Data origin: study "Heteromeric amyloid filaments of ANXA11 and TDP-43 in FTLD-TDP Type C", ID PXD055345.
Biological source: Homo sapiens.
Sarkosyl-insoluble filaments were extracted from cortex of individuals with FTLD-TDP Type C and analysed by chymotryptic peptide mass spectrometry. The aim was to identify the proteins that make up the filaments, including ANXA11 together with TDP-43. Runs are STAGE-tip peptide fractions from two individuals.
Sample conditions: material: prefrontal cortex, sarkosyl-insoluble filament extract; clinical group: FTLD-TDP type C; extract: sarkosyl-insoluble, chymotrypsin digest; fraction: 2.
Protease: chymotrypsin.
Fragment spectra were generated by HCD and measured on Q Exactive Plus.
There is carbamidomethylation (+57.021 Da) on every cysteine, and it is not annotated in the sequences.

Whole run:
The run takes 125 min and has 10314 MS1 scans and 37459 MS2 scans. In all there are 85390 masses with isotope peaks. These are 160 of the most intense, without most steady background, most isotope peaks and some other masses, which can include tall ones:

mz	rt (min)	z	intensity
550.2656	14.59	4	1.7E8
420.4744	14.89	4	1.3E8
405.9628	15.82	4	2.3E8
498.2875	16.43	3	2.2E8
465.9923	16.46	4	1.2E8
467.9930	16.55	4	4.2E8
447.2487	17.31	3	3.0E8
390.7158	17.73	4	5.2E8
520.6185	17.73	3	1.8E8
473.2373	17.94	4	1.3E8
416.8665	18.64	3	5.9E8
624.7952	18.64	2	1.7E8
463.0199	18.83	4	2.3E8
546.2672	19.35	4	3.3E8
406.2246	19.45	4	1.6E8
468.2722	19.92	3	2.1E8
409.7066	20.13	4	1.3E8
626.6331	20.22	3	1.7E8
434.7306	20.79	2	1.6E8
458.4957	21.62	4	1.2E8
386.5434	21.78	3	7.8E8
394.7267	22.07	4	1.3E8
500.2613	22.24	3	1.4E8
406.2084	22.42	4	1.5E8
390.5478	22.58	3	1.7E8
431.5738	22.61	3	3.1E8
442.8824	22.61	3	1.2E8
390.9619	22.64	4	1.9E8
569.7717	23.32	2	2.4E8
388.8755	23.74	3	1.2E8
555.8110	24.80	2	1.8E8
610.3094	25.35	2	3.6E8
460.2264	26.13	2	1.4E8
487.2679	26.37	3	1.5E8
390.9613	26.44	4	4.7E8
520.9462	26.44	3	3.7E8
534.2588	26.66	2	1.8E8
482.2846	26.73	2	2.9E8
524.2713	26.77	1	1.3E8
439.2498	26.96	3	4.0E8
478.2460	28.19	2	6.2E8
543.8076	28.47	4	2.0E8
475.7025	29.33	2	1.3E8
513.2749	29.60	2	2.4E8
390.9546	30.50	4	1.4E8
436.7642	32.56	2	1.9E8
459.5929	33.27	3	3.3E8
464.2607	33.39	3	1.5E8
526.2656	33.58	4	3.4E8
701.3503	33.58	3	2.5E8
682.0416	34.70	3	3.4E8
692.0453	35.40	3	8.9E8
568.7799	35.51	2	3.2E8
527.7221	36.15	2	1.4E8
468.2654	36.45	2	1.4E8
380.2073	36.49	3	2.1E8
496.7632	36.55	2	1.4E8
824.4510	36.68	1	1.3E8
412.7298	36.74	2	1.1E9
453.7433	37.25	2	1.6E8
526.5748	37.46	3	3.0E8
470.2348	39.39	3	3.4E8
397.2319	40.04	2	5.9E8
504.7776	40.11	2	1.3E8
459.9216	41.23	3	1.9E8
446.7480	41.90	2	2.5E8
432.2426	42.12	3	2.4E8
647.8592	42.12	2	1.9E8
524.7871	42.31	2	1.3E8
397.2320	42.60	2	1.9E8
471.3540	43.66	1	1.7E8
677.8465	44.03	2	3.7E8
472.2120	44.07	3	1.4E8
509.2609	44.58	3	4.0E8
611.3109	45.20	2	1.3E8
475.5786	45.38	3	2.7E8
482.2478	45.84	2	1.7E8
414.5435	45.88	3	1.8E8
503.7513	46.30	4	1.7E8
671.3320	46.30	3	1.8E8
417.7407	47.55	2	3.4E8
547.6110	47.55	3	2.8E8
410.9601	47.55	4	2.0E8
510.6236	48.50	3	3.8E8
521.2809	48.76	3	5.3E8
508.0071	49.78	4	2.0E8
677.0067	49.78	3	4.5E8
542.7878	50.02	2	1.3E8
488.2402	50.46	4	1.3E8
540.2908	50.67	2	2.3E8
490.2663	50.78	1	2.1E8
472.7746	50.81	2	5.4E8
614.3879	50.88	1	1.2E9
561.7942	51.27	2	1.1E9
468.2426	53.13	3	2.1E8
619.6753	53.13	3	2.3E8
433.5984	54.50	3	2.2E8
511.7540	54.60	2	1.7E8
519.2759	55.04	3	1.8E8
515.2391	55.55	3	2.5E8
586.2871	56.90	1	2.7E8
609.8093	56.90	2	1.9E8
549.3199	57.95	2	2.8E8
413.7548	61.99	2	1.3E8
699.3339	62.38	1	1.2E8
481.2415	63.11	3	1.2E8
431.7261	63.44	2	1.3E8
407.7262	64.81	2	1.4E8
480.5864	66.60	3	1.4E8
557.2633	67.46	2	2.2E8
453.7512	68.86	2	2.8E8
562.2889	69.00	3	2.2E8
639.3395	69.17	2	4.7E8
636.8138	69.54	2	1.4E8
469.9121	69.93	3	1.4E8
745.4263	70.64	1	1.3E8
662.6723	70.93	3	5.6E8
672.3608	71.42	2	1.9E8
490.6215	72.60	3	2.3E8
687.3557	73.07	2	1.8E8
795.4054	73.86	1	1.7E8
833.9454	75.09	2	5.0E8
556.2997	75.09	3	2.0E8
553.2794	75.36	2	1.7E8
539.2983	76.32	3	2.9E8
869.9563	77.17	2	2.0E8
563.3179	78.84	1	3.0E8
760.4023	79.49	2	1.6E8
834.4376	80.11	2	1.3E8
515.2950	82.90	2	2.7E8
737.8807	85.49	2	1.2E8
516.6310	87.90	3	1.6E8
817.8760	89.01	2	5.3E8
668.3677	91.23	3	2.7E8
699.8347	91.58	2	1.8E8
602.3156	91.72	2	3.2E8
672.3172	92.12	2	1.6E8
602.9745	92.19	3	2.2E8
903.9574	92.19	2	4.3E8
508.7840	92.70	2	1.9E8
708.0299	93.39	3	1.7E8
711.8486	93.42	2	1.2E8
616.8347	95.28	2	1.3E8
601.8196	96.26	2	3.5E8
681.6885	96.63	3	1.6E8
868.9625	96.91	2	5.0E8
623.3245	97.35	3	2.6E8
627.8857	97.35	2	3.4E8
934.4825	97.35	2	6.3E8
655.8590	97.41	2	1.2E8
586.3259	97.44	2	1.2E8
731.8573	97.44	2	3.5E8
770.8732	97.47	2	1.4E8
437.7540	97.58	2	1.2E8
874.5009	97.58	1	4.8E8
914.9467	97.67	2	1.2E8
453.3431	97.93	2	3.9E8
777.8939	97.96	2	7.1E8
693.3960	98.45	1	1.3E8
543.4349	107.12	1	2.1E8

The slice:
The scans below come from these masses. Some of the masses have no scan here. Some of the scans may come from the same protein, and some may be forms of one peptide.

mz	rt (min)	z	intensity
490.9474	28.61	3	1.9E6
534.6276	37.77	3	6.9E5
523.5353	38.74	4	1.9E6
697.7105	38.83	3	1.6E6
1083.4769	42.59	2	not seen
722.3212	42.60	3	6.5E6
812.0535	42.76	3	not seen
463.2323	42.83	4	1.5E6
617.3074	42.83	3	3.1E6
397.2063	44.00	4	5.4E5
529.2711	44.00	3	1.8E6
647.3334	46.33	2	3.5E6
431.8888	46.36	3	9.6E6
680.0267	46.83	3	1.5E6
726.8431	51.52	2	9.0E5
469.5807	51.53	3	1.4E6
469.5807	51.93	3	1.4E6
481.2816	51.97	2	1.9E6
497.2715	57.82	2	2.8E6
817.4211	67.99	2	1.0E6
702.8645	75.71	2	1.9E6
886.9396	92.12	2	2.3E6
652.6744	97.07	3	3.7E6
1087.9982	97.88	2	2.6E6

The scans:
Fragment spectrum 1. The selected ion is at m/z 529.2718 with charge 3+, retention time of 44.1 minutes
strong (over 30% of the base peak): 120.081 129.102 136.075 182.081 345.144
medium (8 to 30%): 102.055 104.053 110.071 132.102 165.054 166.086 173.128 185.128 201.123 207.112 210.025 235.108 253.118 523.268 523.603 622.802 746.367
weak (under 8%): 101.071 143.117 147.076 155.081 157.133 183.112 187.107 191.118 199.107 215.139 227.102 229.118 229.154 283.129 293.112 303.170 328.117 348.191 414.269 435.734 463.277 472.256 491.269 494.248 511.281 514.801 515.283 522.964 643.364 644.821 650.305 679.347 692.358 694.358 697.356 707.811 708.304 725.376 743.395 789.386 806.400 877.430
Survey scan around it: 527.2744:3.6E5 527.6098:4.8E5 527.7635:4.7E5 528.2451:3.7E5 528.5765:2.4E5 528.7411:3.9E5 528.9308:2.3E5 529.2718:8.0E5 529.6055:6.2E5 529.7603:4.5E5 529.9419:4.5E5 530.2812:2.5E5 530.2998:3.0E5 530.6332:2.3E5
Annotation:
y1 +F: 166.086
y2 +S: 253.118
y6: 746.367
y9^2 +SGP: 494.248
y11^2 +KE: 622.802
y12^2 +I: 679.347
b2 +EV: 229.118
b7: 743.395
y2-H2O: 235.108
b7-H2O: 725.376
a1: 102.055
a2: 201.123
parent-H2O^3: 523.268
parent-NH3^3: 523.603
imm(M): 104.053
imm(H): 110.071
imm(F): 120.081
Match: EVIKESGPPHMKSF
Probability correct: 0.99
Other candidates: none found
From: Double-stranded RNA-binding protein Staufen homolog 2 (STAU2, Q9NUL3)

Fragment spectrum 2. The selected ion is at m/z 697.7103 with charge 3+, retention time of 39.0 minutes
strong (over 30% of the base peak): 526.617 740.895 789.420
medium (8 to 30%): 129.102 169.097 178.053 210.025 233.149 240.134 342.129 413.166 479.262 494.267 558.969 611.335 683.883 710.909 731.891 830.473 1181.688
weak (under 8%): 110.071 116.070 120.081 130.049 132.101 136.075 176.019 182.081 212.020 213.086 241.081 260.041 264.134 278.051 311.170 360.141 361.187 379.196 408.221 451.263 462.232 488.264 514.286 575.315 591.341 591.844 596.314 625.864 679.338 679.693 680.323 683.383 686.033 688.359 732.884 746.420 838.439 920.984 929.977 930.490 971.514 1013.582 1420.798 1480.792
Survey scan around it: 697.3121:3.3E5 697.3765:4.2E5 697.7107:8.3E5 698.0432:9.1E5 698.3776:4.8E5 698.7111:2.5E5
Annotation:
y1 +L: 132.101
y2 +T: 233.149
y5 +PPS: 514.286
y6 +P: 611.335
b11^2: 625.864
b12^2 +D: 683.383
b13 +D: 1480.792
b13^2: 740.895
b14^2 +P: 789.420
b17^2 +PPS: 929.977
b13-H2O^2: 731.891
b17-H2O^2: 920.984
b18-H2O^2: 971.514
PPPS internal: 379.196
b12^2+i: 683.883
Match: VVRKPAQSRLDDDPPPSTL
Probability correct: 0.90
Other candidates: none found
From: Small ribosomal subunit protein uS15m (MRPS15, P82914)

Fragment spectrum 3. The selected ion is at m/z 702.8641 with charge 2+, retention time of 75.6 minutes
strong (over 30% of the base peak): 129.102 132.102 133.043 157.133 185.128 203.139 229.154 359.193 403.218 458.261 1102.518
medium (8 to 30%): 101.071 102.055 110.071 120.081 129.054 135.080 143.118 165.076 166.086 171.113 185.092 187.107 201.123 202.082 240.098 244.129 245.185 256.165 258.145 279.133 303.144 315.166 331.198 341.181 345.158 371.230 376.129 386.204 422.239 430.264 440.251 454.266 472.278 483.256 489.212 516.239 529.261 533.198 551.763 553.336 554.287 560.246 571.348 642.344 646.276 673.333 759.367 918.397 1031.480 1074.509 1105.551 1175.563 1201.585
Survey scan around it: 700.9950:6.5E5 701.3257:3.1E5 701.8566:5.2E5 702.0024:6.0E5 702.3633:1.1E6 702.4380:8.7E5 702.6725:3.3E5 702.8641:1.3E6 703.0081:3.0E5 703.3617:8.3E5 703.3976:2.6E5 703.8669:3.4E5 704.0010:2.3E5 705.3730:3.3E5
Annotation:
y1 +L: 132.102
y2 +A: 203.139
b2 +AL: 185.128
b3 +C: 345.158
b5 +SQ: 560.246
b6 +L: 673.333
b9 +KDD: 1031.480
b9^2: 516.239
b10 +A: 1102.518
b10^2: 551.763
b11 +V: 1201.585
a2: 157.133
CSQ internal: 376.129
LCSQ internal: 489.212
imm(Q): 101.071
imm(C(cam)): 133.043
Match: ALCSQLKDDAVAL isolated at M+1
Probability correct: 0.99
Other candidates: none found
From: Peroxisomal acyl-coenzyme A oxidase 3 (ACOX3, O15254)

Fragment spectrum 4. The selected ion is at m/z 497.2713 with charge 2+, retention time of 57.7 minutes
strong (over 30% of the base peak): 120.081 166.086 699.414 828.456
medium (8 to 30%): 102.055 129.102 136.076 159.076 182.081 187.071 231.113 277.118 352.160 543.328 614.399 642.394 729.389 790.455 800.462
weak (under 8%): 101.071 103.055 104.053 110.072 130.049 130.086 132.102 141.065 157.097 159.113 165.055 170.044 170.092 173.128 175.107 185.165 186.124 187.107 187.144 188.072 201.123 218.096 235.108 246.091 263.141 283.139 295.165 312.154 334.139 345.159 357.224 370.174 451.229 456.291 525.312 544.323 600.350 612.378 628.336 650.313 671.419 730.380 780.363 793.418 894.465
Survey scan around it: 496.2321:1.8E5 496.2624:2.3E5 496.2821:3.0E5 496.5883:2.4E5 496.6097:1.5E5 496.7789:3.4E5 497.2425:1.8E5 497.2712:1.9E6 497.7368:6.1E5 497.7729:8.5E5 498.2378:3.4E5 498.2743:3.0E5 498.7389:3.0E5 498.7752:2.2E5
Annotation:
y1 +F: 166.086
y7: 793.418
y8 +T: 894.465
b2 +VT: 201.123
b3 +R: 357.224
b4 +V: 456.291
b5 +S: 543.328
b6 +V: 642.394
b7 +G: 699.414
b8 +E: 828.456
y2-H2O: 277.118
y3-H2O: 334.139
b5-H2O: 525.312
a2: 173.128
a6: 614.399
a7: 671.419
a8: 800.462
VG-CO internal: 129.102
VG internal: 157.097
GE-CO internal: 159.076
VS-CO internal: 159.113
GE internal: 187.071
VS internal: 187.107
imm(E): 102.055
imm(F): 120.081
Match: VTRVSVGEF
Probability correct: 0.99
Other candidates: none found
From: Double-stranded RNA-binding protein Staufen homolog 2 (STAU2, Q9NUL3)

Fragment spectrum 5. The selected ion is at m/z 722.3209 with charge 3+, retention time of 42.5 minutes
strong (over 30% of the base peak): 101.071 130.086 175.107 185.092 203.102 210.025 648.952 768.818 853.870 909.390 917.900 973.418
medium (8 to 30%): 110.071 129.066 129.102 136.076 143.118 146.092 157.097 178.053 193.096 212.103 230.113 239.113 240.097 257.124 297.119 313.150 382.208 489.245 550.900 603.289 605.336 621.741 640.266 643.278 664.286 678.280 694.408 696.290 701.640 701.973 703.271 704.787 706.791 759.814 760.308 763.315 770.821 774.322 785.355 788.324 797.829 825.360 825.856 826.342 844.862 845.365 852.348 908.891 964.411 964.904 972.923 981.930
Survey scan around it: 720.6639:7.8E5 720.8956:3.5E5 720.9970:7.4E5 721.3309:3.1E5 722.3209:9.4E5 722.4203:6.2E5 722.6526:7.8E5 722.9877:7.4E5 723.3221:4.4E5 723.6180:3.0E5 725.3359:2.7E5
Annotation:
y4: 489.245
y6 +GG: 603.289
y7 +C: 763.315
y11^2: 640.266
y12^2 +E: 704.787
y13^2 +Q: 768.818
y14^2 +I: 825.360
y15^2 +G: 853.870
y16^2 +Q: 917.900
y17^2 +Q: 981.930
b2 +TT: 203.102
y13-H2O^2: 759.814
y13-NH3^2: 760.308
y15-H2O^2: 844.862
y15-NH3^2: 845.365
y16-H2O^2: 908.891
y16-NH3^2: 909.390
y17-H2O^2: 972.923
y17-NH3^2: 973.418
b2-H2O: 185.092
b3-H2O: 313.150
a2: 175.107
TQ-H2O internal: 212.103
TQ internal: 230.113
QQ internal: 257.124
imm(Q): 101.071
imm(H): 110.071
imm(Y): 136.076
y14^2+i: 825.856
Match: TTQQGIQECREACGGHGYL
Probability correct: 0.99
Other candidates: none found
From: Peroxisomal acyl-coenzyme A oxidase 3 (ACOX3, O15254)

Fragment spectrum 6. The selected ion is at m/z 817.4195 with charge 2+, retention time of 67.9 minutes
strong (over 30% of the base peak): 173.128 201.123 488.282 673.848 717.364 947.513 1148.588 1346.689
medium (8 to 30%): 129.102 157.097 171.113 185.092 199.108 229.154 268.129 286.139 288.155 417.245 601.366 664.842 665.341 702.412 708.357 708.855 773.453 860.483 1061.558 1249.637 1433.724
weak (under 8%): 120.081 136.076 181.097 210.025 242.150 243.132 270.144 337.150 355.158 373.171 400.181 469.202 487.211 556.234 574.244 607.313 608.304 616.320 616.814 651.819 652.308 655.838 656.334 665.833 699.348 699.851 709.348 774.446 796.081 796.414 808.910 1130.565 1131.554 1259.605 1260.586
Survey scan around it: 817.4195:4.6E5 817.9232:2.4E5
Annotation:
y3 +REL: 417.245
y4 +A: 488.282
y5 +I: 601.366
y6 +T: 702.412
y7 +A: 773.453
y8 +S: 860.483
y9 +S: 947.513
y10 +N: 1061.558
y11 +S: 1148.588
y12 +T: 1249.637
y13 +P: 1346.689
y13^2: 673.848
y14 +S: 1433.724
y14^2: 717.364
b2 +SI: 201.123
b3 +S: 288.155
y2-H2O: 243.132
y11-NH3: 1131.554
y12-H2O^2: 616.320
y12-NH3^2: 616.814
y13-H2O^2: 664.842
y13-NH3^2: 665.341
y14-H2O^2: 708.357
y14-NH3^2: 708.855
b3-H2O: 270.144
a2: 173.128
parent-NH3^2: 808.910
SP-CO internal: 157.097
PT-CO internal: 171.113
PT-H2O internal: 181.097
SP internal: 185.092
PT internal: 199.108
SPT-H2O internal: 268.129
SPT internal: 286.139
SPTS internal: 373.171
PTSN internal: 400.181
PTSNS internal: 487.211
PTSNSS internal: 574.244
Match: SISPTSNSSATIAREL
Probability correct: 0.99
Other candidates: none found
From: Double-stranded RNA-binding protein Staufen homolog 2 (STAU2, Q9NUL3)

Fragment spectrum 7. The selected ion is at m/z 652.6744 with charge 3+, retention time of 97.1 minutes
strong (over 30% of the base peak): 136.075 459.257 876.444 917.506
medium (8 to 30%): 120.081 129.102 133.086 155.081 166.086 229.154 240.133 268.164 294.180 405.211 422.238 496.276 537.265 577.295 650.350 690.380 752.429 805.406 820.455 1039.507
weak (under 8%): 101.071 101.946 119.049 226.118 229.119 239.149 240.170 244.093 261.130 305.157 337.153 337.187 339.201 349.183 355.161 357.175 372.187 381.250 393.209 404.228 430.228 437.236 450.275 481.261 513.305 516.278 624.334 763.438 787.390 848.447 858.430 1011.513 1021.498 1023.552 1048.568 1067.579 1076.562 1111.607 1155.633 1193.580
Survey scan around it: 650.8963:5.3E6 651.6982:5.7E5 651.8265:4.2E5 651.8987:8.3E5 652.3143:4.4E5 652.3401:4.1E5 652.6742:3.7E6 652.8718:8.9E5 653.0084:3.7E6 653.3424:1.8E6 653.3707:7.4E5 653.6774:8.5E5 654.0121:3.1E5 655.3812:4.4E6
Annotation:
y1 +F: 166.086
y2 +K: 294.180
y3 +Q: 422.238
y4 +D: 537.265
y5 +L: 650.350
y6 +I: 763.438
y7 +G: 820.455
y8 +P: 917.506
y8^2: 459.257
b4: 430.228
b5 +F: 577.295
b6 +L: 690.380
b7 +D: 805.406
b8 +A: 876.444
b9 +Y: 1039.507
b11 +PG: 1193.580
y3-H2O: 404.228
y3-NH3: 405.211
b7-H2O: 787.390
b8-H2O: 858.430
b9-H2O: 1021.498
a8: 848.447
a9: 1011.513
PG internal: 155.081
LD internal: 229.119
DQ internal: 244.093
PGI internal: 268.164
LDQ internal: 357.175
DQK internal: 372.187
PGIL internal: 381.250
PGILD internal: 496.276
PGILDQ internal: 624.334
imm(Q): 101.071
imm(F): 120.081
imm(Y): 136.075
Match: KSVDFLDAYPGILDQKF
Probability correct: 0.99
Other candidates: none found
From: Peroxisomal acyl-coenzyme A oxidase 3 (ACOX3, O15254)

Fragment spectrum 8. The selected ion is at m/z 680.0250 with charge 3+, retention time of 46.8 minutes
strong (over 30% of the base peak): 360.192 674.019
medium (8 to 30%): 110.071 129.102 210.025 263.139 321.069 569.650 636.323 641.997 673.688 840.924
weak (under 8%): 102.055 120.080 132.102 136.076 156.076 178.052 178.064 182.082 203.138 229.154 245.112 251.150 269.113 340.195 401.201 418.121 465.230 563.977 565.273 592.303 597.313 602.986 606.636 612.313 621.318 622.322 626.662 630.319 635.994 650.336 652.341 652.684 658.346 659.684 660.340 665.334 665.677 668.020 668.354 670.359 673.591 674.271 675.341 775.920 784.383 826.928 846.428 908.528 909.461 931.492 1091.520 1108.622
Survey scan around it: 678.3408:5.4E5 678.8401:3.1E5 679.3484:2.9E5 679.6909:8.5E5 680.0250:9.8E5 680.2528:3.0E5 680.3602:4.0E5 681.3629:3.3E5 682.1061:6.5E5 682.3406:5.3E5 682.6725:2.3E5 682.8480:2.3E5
Annotation:
y1 +L: 132.102
y2 +A: 203.138
y3 +H: 340.195
y8: 908.528
y14^2: 775.920
b8^2: 401.201
b9^2 +Q: 465.230
b11^2 +AE: 565.273
y17-NH3^2: 931.492
b16-NH3^2: 840.924
b17-NH3^2: 909.461
parent-H2O^3: 673.688
parent-NH3^3: 674.019
imm(E): 102.055
imm(H): 110.071
Match: ASGDRSARQAELGREIHAL isolated at M+1
Probability correct: 0.90
Other candidates: none found
From: Peroxisomal acyl-coenzyme A oxidase 3 (ACOX3, O15254)

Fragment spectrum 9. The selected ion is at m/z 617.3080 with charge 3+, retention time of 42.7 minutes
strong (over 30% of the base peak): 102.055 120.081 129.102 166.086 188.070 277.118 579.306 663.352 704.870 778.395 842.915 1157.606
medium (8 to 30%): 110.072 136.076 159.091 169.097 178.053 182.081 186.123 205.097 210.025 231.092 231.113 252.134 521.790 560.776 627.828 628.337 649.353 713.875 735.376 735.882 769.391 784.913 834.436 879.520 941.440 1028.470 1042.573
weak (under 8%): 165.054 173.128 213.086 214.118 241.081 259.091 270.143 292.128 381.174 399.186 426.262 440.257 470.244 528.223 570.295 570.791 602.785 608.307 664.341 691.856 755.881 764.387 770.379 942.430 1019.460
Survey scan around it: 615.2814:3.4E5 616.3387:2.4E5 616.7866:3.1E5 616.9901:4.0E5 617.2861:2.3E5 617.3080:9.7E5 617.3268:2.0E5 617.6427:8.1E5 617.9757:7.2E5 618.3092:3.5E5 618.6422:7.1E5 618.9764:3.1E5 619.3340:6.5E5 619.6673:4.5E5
Annotation:
y1 +F: 166.086
b8: 879.520
b8^2: 440.257
b9 +Y: 1042.573
b9^2: 521.790
b10 +D: 1157.606
b10^2: 579.306
b11^2 +P: 627.828
b12^2 +A: 663.352
b13^2 +T: 713.875
b14^2 +E: 778.395
b15^2 +E: 842.915
y2-H2O: 277.118
b10-H2O^2: 570.295
b10-NH3^2: 570.791
b13-H2O^2: 704.870
b14-H2O^2: 769.391
PA internal: 169.097
DP internal: 213.086
EE-H2O internal: 241.081
PAT-H2O internal: 252.134
EE internal: 259.091
PAT internal: 270.143
PATE internal: 399.186
imm(E): 102.055
imm(H): 110.072
imm(F): 120.081
imm(Y): 136.076
Match: KAIRTTAHYDPATEEF
Probability correct: 0.99
Other candidates: none found
From: Peroxisomal acyl-coenzyme A oxidase 3 (ACOX3, O15254)

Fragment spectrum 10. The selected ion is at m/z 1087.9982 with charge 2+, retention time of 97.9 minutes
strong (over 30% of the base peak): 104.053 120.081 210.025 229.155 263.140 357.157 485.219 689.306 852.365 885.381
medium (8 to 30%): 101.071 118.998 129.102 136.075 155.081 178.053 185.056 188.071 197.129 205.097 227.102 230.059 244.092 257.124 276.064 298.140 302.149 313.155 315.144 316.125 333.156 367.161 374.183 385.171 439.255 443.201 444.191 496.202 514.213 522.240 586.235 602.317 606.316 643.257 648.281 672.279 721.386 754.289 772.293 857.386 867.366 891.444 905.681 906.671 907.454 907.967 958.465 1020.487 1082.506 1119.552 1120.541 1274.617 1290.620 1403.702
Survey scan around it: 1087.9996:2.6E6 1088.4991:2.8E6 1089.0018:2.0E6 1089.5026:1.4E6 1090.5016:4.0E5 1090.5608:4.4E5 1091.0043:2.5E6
Annotation:
y1 +W: 205.097
y2 +Q: 333.156
y5 +PMQ: 689.306
y6 +Y: 852.365
y10: 1290.620
y11 +I: 1403.702
b2 +GP: 155.081
b4 +TE: 385.171
b5 +E: 514.213
b6 +E: 643.257
b7 +E: 772.293
b8 +I: 885.381
y2-H2O: 315.144
y2-NH3: 316.125
y3-H2O: 443.201
y3-NH3: 444.191
y5-NH3: 672.279
b4-H2O: 367.161
b5-H2O: 496.202
b7-H2O: 754.289
b8-H2O: 867.366
a8: 857.386
PMQ internal: 357.157
EIPV internal: 439.255
PMQQ internal: 485.219
PTEEE internal: 586.235
PVLEY internal: 602.317
imm(Q): 101.071
imm(M): 104.053
imm(Y): 136.075
Match: GPTEEEEIPVLEYPMQQW
Probability correct: 0.99
Other candidates: none found
From: Peroxisomal acyl-coenzyme A oxidase 3 (ACOX3, O15254)

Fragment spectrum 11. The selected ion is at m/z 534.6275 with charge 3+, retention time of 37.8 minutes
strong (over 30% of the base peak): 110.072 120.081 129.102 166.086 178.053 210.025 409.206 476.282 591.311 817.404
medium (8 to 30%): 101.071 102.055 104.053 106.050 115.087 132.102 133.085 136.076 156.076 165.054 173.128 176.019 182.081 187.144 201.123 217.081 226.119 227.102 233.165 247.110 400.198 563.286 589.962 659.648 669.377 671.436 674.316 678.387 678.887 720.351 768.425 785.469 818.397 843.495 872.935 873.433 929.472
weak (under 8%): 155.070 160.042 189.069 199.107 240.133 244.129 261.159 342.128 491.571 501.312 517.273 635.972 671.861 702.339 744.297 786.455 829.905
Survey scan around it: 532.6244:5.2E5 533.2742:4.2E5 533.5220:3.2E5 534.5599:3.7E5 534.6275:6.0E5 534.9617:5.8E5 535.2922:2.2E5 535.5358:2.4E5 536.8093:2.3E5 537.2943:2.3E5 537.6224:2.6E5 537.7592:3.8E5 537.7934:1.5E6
Annotation:
y1 +L: 132.102
y4 +TRS: 476.282
y5 +D: 591.311
y6 +E: 720.351
y7 +P: 817.404
y7^2: 409.206
b7: 785.469
y2-H2O: 201.123
y6-H2O: 702.339
y7-H2O^2: 400.198
PED internal: 342.128
imm(E): 102.055
imm(M): 104.053
Match: MKKIVANPEDTRSL
Probability correct: 0.99
Other candidates: none found
From: Small ribosomal subunit protein uS15m (MRPS15, P82914)

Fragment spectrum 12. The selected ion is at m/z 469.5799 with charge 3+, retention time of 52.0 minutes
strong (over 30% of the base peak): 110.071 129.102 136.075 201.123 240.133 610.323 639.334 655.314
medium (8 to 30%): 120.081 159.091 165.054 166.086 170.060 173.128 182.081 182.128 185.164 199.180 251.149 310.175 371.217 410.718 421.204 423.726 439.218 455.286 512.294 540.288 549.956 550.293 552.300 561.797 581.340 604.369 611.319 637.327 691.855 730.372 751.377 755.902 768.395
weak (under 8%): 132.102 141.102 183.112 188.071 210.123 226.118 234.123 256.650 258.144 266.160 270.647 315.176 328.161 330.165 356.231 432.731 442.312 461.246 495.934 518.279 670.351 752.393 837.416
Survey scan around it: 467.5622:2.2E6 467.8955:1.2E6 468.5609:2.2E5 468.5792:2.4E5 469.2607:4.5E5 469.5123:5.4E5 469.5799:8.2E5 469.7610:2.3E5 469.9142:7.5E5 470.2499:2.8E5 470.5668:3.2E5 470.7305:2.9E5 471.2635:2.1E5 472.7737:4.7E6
Annotation:
y1 +Y: 182.081
y2 +K: 310.175
y3 +E: 439.218
y4 +L: 552.300
y5 +S: 639.334
b3 +ARS: 315.176
b6 +PGA: 540.288
b6^2: 270.647
b7 +D: 655.314
b7^2: 328.161
b8 +L: 768.395
y3-H2O: 421.204
b8-NH3: 751.377
b9-H2O: 837.416
a6: 512.294
PGA internal: 226.118
SLE internal: 330.165
imm(Y): 136.075
Match: ARSPGADLSLEKY
Probability correct: 0.99
Other candidates: none found
From: Peroxisomal acyl-coenzyme A oxidase 3 (ACOX3, O15254)

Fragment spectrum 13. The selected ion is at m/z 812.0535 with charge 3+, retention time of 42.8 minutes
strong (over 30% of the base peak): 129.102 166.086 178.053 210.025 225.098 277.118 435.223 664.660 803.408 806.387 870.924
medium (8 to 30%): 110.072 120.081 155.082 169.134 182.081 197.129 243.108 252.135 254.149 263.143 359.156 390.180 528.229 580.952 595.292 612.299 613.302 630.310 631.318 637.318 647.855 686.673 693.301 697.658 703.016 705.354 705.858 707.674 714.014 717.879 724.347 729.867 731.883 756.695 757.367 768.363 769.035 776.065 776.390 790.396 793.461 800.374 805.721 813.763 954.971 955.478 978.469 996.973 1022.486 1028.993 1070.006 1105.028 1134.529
Annotation:
y1 +F: 166.086
y6: 693.301
y20^2: 1105.028
b2 +SH: 225.098
b14^2: 731.883
b16^2 +YD: 870.924
b18^2 +PA: 954.971
b20^2 +TE: 1070.006
b21^2 +E: 1134.529
y2-H2O: 277.118
b19-NH3^2: 996.973
parent-H2O^3: 805.721
PATEE internal: 528.229
imm(H): 110.072
imm(F): 120.081
b18^2+i: 955.478
Match: SHGSNTKAIRTTAHYDPATEEF isolated at M+1
Probability correct: 0.90
Other candidates: none found
From: Peroxisomal acyl-coenzyme A oxidase 3 (ACOX3, O15254)

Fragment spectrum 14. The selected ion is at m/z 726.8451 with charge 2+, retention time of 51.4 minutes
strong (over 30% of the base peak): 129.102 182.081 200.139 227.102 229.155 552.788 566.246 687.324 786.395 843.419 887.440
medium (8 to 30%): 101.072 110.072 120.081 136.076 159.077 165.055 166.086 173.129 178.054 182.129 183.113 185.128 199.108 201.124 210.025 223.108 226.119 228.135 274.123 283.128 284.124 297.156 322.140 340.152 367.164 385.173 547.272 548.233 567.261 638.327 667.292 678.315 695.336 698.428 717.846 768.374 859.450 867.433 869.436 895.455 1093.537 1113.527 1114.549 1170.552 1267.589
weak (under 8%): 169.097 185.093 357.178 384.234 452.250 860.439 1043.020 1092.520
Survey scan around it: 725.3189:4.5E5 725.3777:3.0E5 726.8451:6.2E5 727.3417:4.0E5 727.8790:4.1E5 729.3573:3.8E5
Annotation:
y1 +Y: 182.081
y2 +T: 283.128
y3 +G: 340.152
y5 +PE: 566.246
y6 +T: 667.292
b2 +LN: 228.135
b3 +R: 384.234
b6 +MGD: 687.324
b7 +V: 786.395
b8 +T: 887.440
b10 +PE: 1113.527
b11 +G: 1170.552
y3-H2O: 322.140
y5-H2O: 548.233
b7-H2O: 768.374
b8-H2O: 869.436
a2: 200.139
a8: 859.450
parent-H2O^2: 717.846
GT internal: 159.077
VT-CO internal: 173.129
VT-H2O internal: 183.113
TP internal: 199.108
VT internal: 201.124
PE internal: 227.102
PEG internal: 284.124
TPEG internal: 385.173
imm(Y): 136.076
Match: LNRMGDVTPEGTY
Probability correct: 0.99
Other candidates: none found
From: Peroxisomal acyl-coenzyme A oxidase 3 (ACOX3, O15254)

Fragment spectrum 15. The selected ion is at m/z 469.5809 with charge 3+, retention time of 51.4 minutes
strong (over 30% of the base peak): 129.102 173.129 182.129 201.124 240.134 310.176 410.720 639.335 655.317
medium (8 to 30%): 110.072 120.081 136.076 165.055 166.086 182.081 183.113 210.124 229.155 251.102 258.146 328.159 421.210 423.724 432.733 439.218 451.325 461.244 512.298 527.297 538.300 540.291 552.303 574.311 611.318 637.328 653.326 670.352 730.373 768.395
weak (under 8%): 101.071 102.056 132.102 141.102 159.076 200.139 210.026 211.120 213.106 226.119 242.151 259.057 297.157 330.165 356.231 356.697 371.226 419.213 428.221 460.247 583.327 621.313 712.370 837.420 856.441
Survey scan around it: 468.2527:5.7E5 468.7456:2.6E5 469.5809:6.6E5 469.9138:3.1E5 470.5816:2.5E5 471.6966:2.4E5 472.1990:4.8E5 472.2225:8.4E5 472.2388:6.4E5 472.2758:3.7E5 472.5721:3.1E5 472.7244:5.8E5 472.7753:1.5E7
The same precursor as scan 12. Recurring here: that scan's b7, b7^2, b8, y1, y2, y3, y4 and y5.
Annotation:
y1 +Y: 182.081
y2 +K: 310.176
y3 +E: 439.218
y4 +L: 552.303
y5 +S: 639.335
b6: 540.291
b7 +D: 655.317
b7^2: 328.159
b8 +L: 768.395
b9^2 +S: 428.221
y3-H2O: 421.210
b2-NH3: 211.120
b9-H2O: 837.420
b9-H2O^2: 419.213
a6: 512.298
PGA internal: 226.119
SLE internal: 330.165
imm(E): 102.056
imm(Y): 136.076
Match: ARSPGADLSLEKY
Probability correct: 0.99
Other candidates: none found
From: Peroxisomal acyl-coenzyme A oxidase 3 (ACOX3, O15254)

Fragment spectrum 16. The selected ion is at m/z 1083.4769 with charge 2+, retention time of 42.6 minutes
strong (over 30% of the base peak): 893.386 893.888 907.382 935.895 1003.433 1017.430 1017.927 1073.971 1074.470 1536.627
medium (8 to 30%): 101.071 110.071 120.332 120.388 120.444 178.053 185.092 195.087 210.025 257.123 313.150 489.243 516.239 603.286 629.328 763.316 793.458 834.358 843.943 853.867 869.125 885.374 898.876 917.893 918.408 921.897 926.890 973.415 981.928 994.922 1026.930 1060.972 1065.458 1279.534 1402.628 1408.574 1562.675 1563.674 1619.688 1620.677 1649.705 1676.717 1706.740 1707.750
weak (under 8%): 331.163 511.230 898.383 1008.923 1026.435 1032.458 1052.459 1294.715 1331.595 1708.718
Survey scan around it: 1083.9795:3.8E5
Annotation:
y4: 489.243
y6 +GG: 603.286
y7 +C: 763.316
y8 +A: 834.358
y11 +CRE: 1279.534
y12 +E: 1408.574
y13 +Q: 1536.627
y14 +I: 1649.705
y15 +G: 1706.740
y15^2: 853.867
y16^2 +Q: 917.893
y17^2 +Q: 981.928
y18^2 +T: 1032.458
b3 +TTQ: 331.163
b5 +QG: 516.239
b6 +I: 629.328
b11: 1331.595
b12 +A: 1402.628
b13 +C: 1562.675
b14 +G: 1619.688
b15 +G: 1676.717
b16^2 +H: 907.382
b17^2 +G: 935.895
b18^2 +Y: 1017.430
y17-NH3^2: 973.415
b2-H2O: 185.092
b3-H2O: 313.150
b16-H2O^2: 898.383
b16-NH3^2: 898.876
b17-H2O^2: 926.890
b18-NH3^2: 1008.923
parent-H2O^2: 1073.971
parent-NH3^2: 1074.470
GH internal: 195.087
QQ internal: 257.123
imm(Q): 101.071
imm(H): 110.071
b18^2+i: 1017.927
b13+i: 1563.674
y15+i: 1707.750
Match: TTQQGIQECREACGGHGYL isolated at M+1
Probability correct: 0.99
Other candidates: none found
From: Peroxisomal acyl-coenzyme A oxidase 3 (ACOX3, O15254)

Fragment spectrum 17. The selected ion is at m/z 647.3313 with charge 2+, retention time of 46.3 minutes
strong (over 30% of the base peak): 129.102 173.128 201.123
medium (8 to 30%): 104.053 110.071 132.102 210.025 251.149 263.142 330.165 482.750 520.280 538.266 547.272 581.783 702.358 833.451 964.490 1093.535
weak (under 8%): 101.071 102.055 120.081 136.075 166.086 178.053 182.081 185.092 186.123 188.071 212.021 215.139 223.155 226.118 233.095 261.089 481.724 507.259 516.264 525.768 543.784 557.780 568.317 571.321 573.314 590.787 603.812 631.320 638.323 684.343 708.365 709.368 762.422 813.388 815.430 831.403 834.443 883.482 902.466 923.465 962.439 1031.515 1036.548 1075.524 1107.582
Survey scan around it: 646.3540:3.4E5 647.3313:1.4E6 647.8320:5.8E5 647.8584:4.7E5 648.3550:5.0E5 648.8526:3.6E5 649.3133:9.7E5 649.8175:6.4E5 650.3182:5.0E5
Annotation:
y1 +L: 132.102
y2 +M: 263.142
y4 +KE: 520.280
y6 +NK: 762.422
y7 +A: 833.451
y8 +M: 964.490
y8^2: 482.750
y9 +E: 1093.535
y9^2: 547.272
y10^2 +L: 603.812
b2 +SL: 201.123
b3 +E: 330.165
b8: 902.466
b9 +E: 1031.515
b9^2: 516.264
b10^2 +M: 581.783
y9-H2O: 1075.524
y9-H2O^2: 538.266
b9-H2O^2: 507.259
a2: 173.128
parent-H2O^2: 638.323
EM-CO internal: 233.095
EM internal: 261.089
imm(E): 102.055
imm(M): 104.053
Match: SLEMANKKEML
Probability correct: 0.99
Other candidates: none found
From: Small ribosomal subunit protein uS15m (MRPS15, P82914)

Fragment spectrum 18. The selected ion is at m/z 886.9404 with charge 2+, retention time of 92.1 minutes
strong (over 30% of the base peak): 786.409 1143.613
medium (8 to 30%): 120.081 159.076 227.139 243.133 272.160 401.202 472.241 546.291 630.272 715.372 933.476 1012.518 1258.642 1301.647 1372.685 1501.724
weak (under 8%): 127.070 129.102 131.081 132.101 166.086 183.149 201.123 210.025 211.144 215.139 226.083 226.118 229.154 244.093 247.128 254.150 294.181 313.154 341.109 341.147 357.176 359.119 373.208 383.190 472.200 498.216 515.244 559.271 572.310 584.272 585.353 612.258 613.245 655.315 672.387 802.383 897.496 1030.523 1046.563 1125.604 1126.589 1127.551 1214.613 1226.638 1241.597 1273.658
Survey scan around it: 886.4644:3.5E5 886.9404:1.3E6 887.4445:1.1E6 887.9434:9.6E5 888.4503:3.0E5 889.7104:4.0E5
Annotation:
y1 +L: 132.101
y2 +D: 247.128
y5 +PGA: 472.241
y6 +S: 559.271
y7 +R: 715.372
y8 +A: 786.409
y9 +F: 933.476
y10 +L: 1046.563
y11 +P: 1143.613
y11^2: 572.310
y12 +D: 1258.642
y13 +N: 1372.685
y14 +E: 1501.724
b2 +SA: 159.076
b3 +L: 272.160
b4 +E: 401.202
b5 +N: 515.244
b6 +D: 630.272
b11: 1214.613
b12 +S: 1301.647
y4-H2O: 357.176
y11-H2O: 1125.604
y11-NH3: 1126.589
b3-H2O: 254.150
b4-H2O: 383.190
b5-NH3: 498.216
b6-H2O: 612.258
b6-NH3: 613.245
a2: 131.081
a4: 373.208
a12: 1273.658
PL-CO internal: 183.149
PL internal: 211.144
LE-CO internal: 215.139
EN-H2O internal: 226.083
PGA internal: 226.118
LE internal: 243.133
EN internal: 244.093
END-H2O internal: 341.109
PGAD internal: 341.147
END internal: 359.119
LEND internal: 472.200
PLFAR internal: 585.353
imm(F): 120.081
Match: SALENDPLFARSPGADL
Probability correct: 0.99
Other candidates: none found
From: Peroxisomal acyl-coenzyme A oxidase 3 (ACOX3, O15254)

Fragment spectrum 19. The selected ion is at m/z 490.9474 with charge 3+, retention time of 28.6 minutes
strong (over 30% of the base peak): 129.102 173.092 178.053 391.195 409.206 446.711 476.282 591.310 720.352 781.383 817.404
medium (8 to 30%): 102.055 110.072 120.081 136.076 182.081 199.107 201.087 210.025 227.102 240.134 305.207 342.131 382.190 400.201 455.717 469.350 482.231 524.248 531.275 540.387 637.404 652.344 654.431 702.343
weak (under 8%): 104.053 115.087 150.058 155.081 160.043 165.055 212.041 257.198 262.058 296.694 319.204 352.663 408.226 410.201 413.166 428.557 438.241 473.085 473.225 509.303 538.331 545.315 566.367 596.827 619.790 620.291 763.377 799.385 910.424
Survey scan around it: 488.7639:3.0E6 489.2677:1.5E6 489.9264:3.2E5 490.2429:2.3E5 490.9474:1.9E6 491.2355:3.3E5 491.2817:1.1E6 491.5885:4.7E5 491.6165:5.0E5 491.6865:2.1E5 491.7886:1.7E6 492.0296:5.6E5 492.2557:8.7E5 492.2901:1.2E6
Relative to scan 11, this peptide measures about 131.04 Da lighter. Shared peaks include scan 11's y4, y5, y6, y7 and y7^2. Shifted by that mass: that scan's b7 to 654.431 (b6 here).
Annotation:
y4: 476.282
y5 +D: 591.310
y6 +E: 720.352
y7 +P: 817.404
y7^2: 409.206
b2 +KK: 257.198
b2^2: 129.102
b4 +IV: 469.350
b5 +A: 540.387
b6 +N: 654.431
y6-H2O: 702.343
y7-H2O^2: 400.201
b6-NH3: 637.404
b6-NH3^2: 319.204
PE-CO internal: 199.107
PE internal: 227.102
PED internal: 342.131
imm(E): 102.055
Match: KKIVANPEDTRSL
Probability correct: 0.99
Other candidates: none found
From: Small ribosomal subunit protein uS15m (MRPS15, P82914)

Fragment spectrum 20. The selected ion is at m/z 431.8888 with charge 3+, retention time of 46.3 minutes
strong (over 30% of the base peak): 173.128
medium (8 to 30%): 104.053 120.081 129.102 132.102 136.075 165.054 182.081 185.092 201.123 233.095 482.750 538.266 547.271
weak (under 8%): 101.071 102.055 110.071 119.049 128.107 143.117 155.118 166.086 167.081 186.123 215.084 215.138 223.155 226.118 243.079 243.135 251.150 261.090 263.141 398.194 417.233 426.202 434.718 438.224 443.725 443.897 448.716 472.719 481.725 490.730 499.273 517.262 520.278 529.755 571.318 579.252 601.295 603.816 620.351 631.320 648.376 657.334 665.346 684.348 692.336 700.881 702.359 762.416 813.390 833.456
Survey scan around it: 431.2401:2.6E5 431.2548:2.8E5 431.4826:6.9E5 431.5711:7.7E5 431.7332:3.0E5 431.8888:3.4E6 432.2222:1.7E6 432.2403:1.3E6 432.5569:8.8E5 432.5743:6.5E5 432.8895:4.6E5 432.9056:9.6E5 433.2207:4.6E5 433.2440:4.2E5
The same neutral mass as scan 17, in a different charge state and at about the same time. Recurring here: scan 17's y1, y2, y4, y6, y7, y8^2, y9^2 and y10^2.
Annotation:
y1 +L: 132.102
y2 +M: 263.141
y4 +KE: 520.278
y5 +K: 648.376
y6 +N: 762.416
y7 +A: 833.456
y7^2: 417.233
y8^2 +M: 482.750
y9^2 +E: 547.271
y10^2 +L: 603.816
b2 +SL: 201.123
y9-H2O^2: 538.266
a2: 173.128
LE-CO internal: 215.138
EM-CO internal: 233.095
EM-H2O internal: 243.079
LE internal: 243.135
EM internal: 261.090
imm(E): 102.055
imm(M): 104.053
Match: SLEMANKKEML
Probability correct: 0.99
Other candidates: none found
From: Small ribosomal subunit protein uS15m (MRPS15, P82914)

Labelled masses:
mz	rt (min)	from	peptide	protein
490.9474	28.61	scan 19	KKIVANPEDTRSL	MRPS15
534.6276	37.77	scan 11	MKKIVANPEDTRSL	MRPS15
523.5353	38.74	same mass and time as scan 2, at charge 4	VVRKPAQSRLDDDPPPSTL	MRPS15
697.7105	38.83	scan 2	VVRKPAQSRLDDDPPPSTL	MRPS15
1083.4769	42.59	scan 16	TTQQGIQECREACGGHGYL isolated at M+1	ACOX3
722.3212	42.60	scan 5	TTQQGIQECREACGGHGYL	ACOX3
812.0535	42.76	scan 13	SHGSNTKAIRTTAHYDPATEEF isolated at M+1	ACOX3
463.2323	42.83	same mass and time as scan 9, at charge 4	KAIRTTAHYDPATEEF	ACOX3
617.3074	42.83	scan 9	KAIRTTAHYDPATEEF	ACOX3
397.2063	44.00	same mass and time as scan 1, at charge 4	EVIKESGPPHMKSF	STAU2
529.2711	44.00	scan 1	EVIKESGPPHMKSF	STAU2
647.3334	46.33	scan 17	SLEMANKKEML	MRPS15
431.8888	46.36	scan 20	SLEMANKKEML	MRPS15
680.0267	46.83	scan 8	ASGDRSARQAELGREIHAL isolated at M+1	ACOX3
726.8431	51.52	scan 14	LNRMGDVTPEGTY	ACOX3
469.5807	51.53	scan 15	ARSPGADLSLEKY	ACOX3
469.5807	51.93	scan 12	ARSPGADLSLEKY	ACOX3
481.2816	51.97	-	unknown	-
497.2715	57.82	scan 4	VTRVSVGEF	STAU2
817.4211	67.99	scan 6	SISPTSNSSATIAREL	STAU2
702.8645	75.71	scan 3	ALCSQLKDDAVAL isolated at M+1	ACOX3
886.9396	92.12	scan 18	SALENDPLFARSPGADL	ACOX3
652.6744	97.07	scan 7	KSVDFLDAYPGILDQKF	ACOX3
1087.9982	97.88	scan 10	GPTEEEEIPVLEYPMQQW	ACOX3

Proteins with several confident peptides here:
- Scans 1, 4 and 6: 3 peptides of Double-stranded RNA-binding protein Staufen homolog 2 (STAU2, Q9NUL3). These scans cover residues 226-248 and 453-468 of its 570 residues.
- Scans 2, 11, 17, 19 and 20: 4 peptides of Small ribosomal subunit protein uS15m (MRPS15, P82914). These scans cover residues 54-72, 94-104 and 112-125 of its 257 residues.
- Scans 3, 5, 7, 8, 9, 10, 12, 13, 14, 15, 16 and 18: 10 peptides of Peroxisomal acyl-coenzyme A oxidase 3 (ACOX3, O15254). These scans cover residues 53-74, 162-183, 274-286, 337-354, 385-403, 414-432, 484-500 and 628-640 of its 700 residues.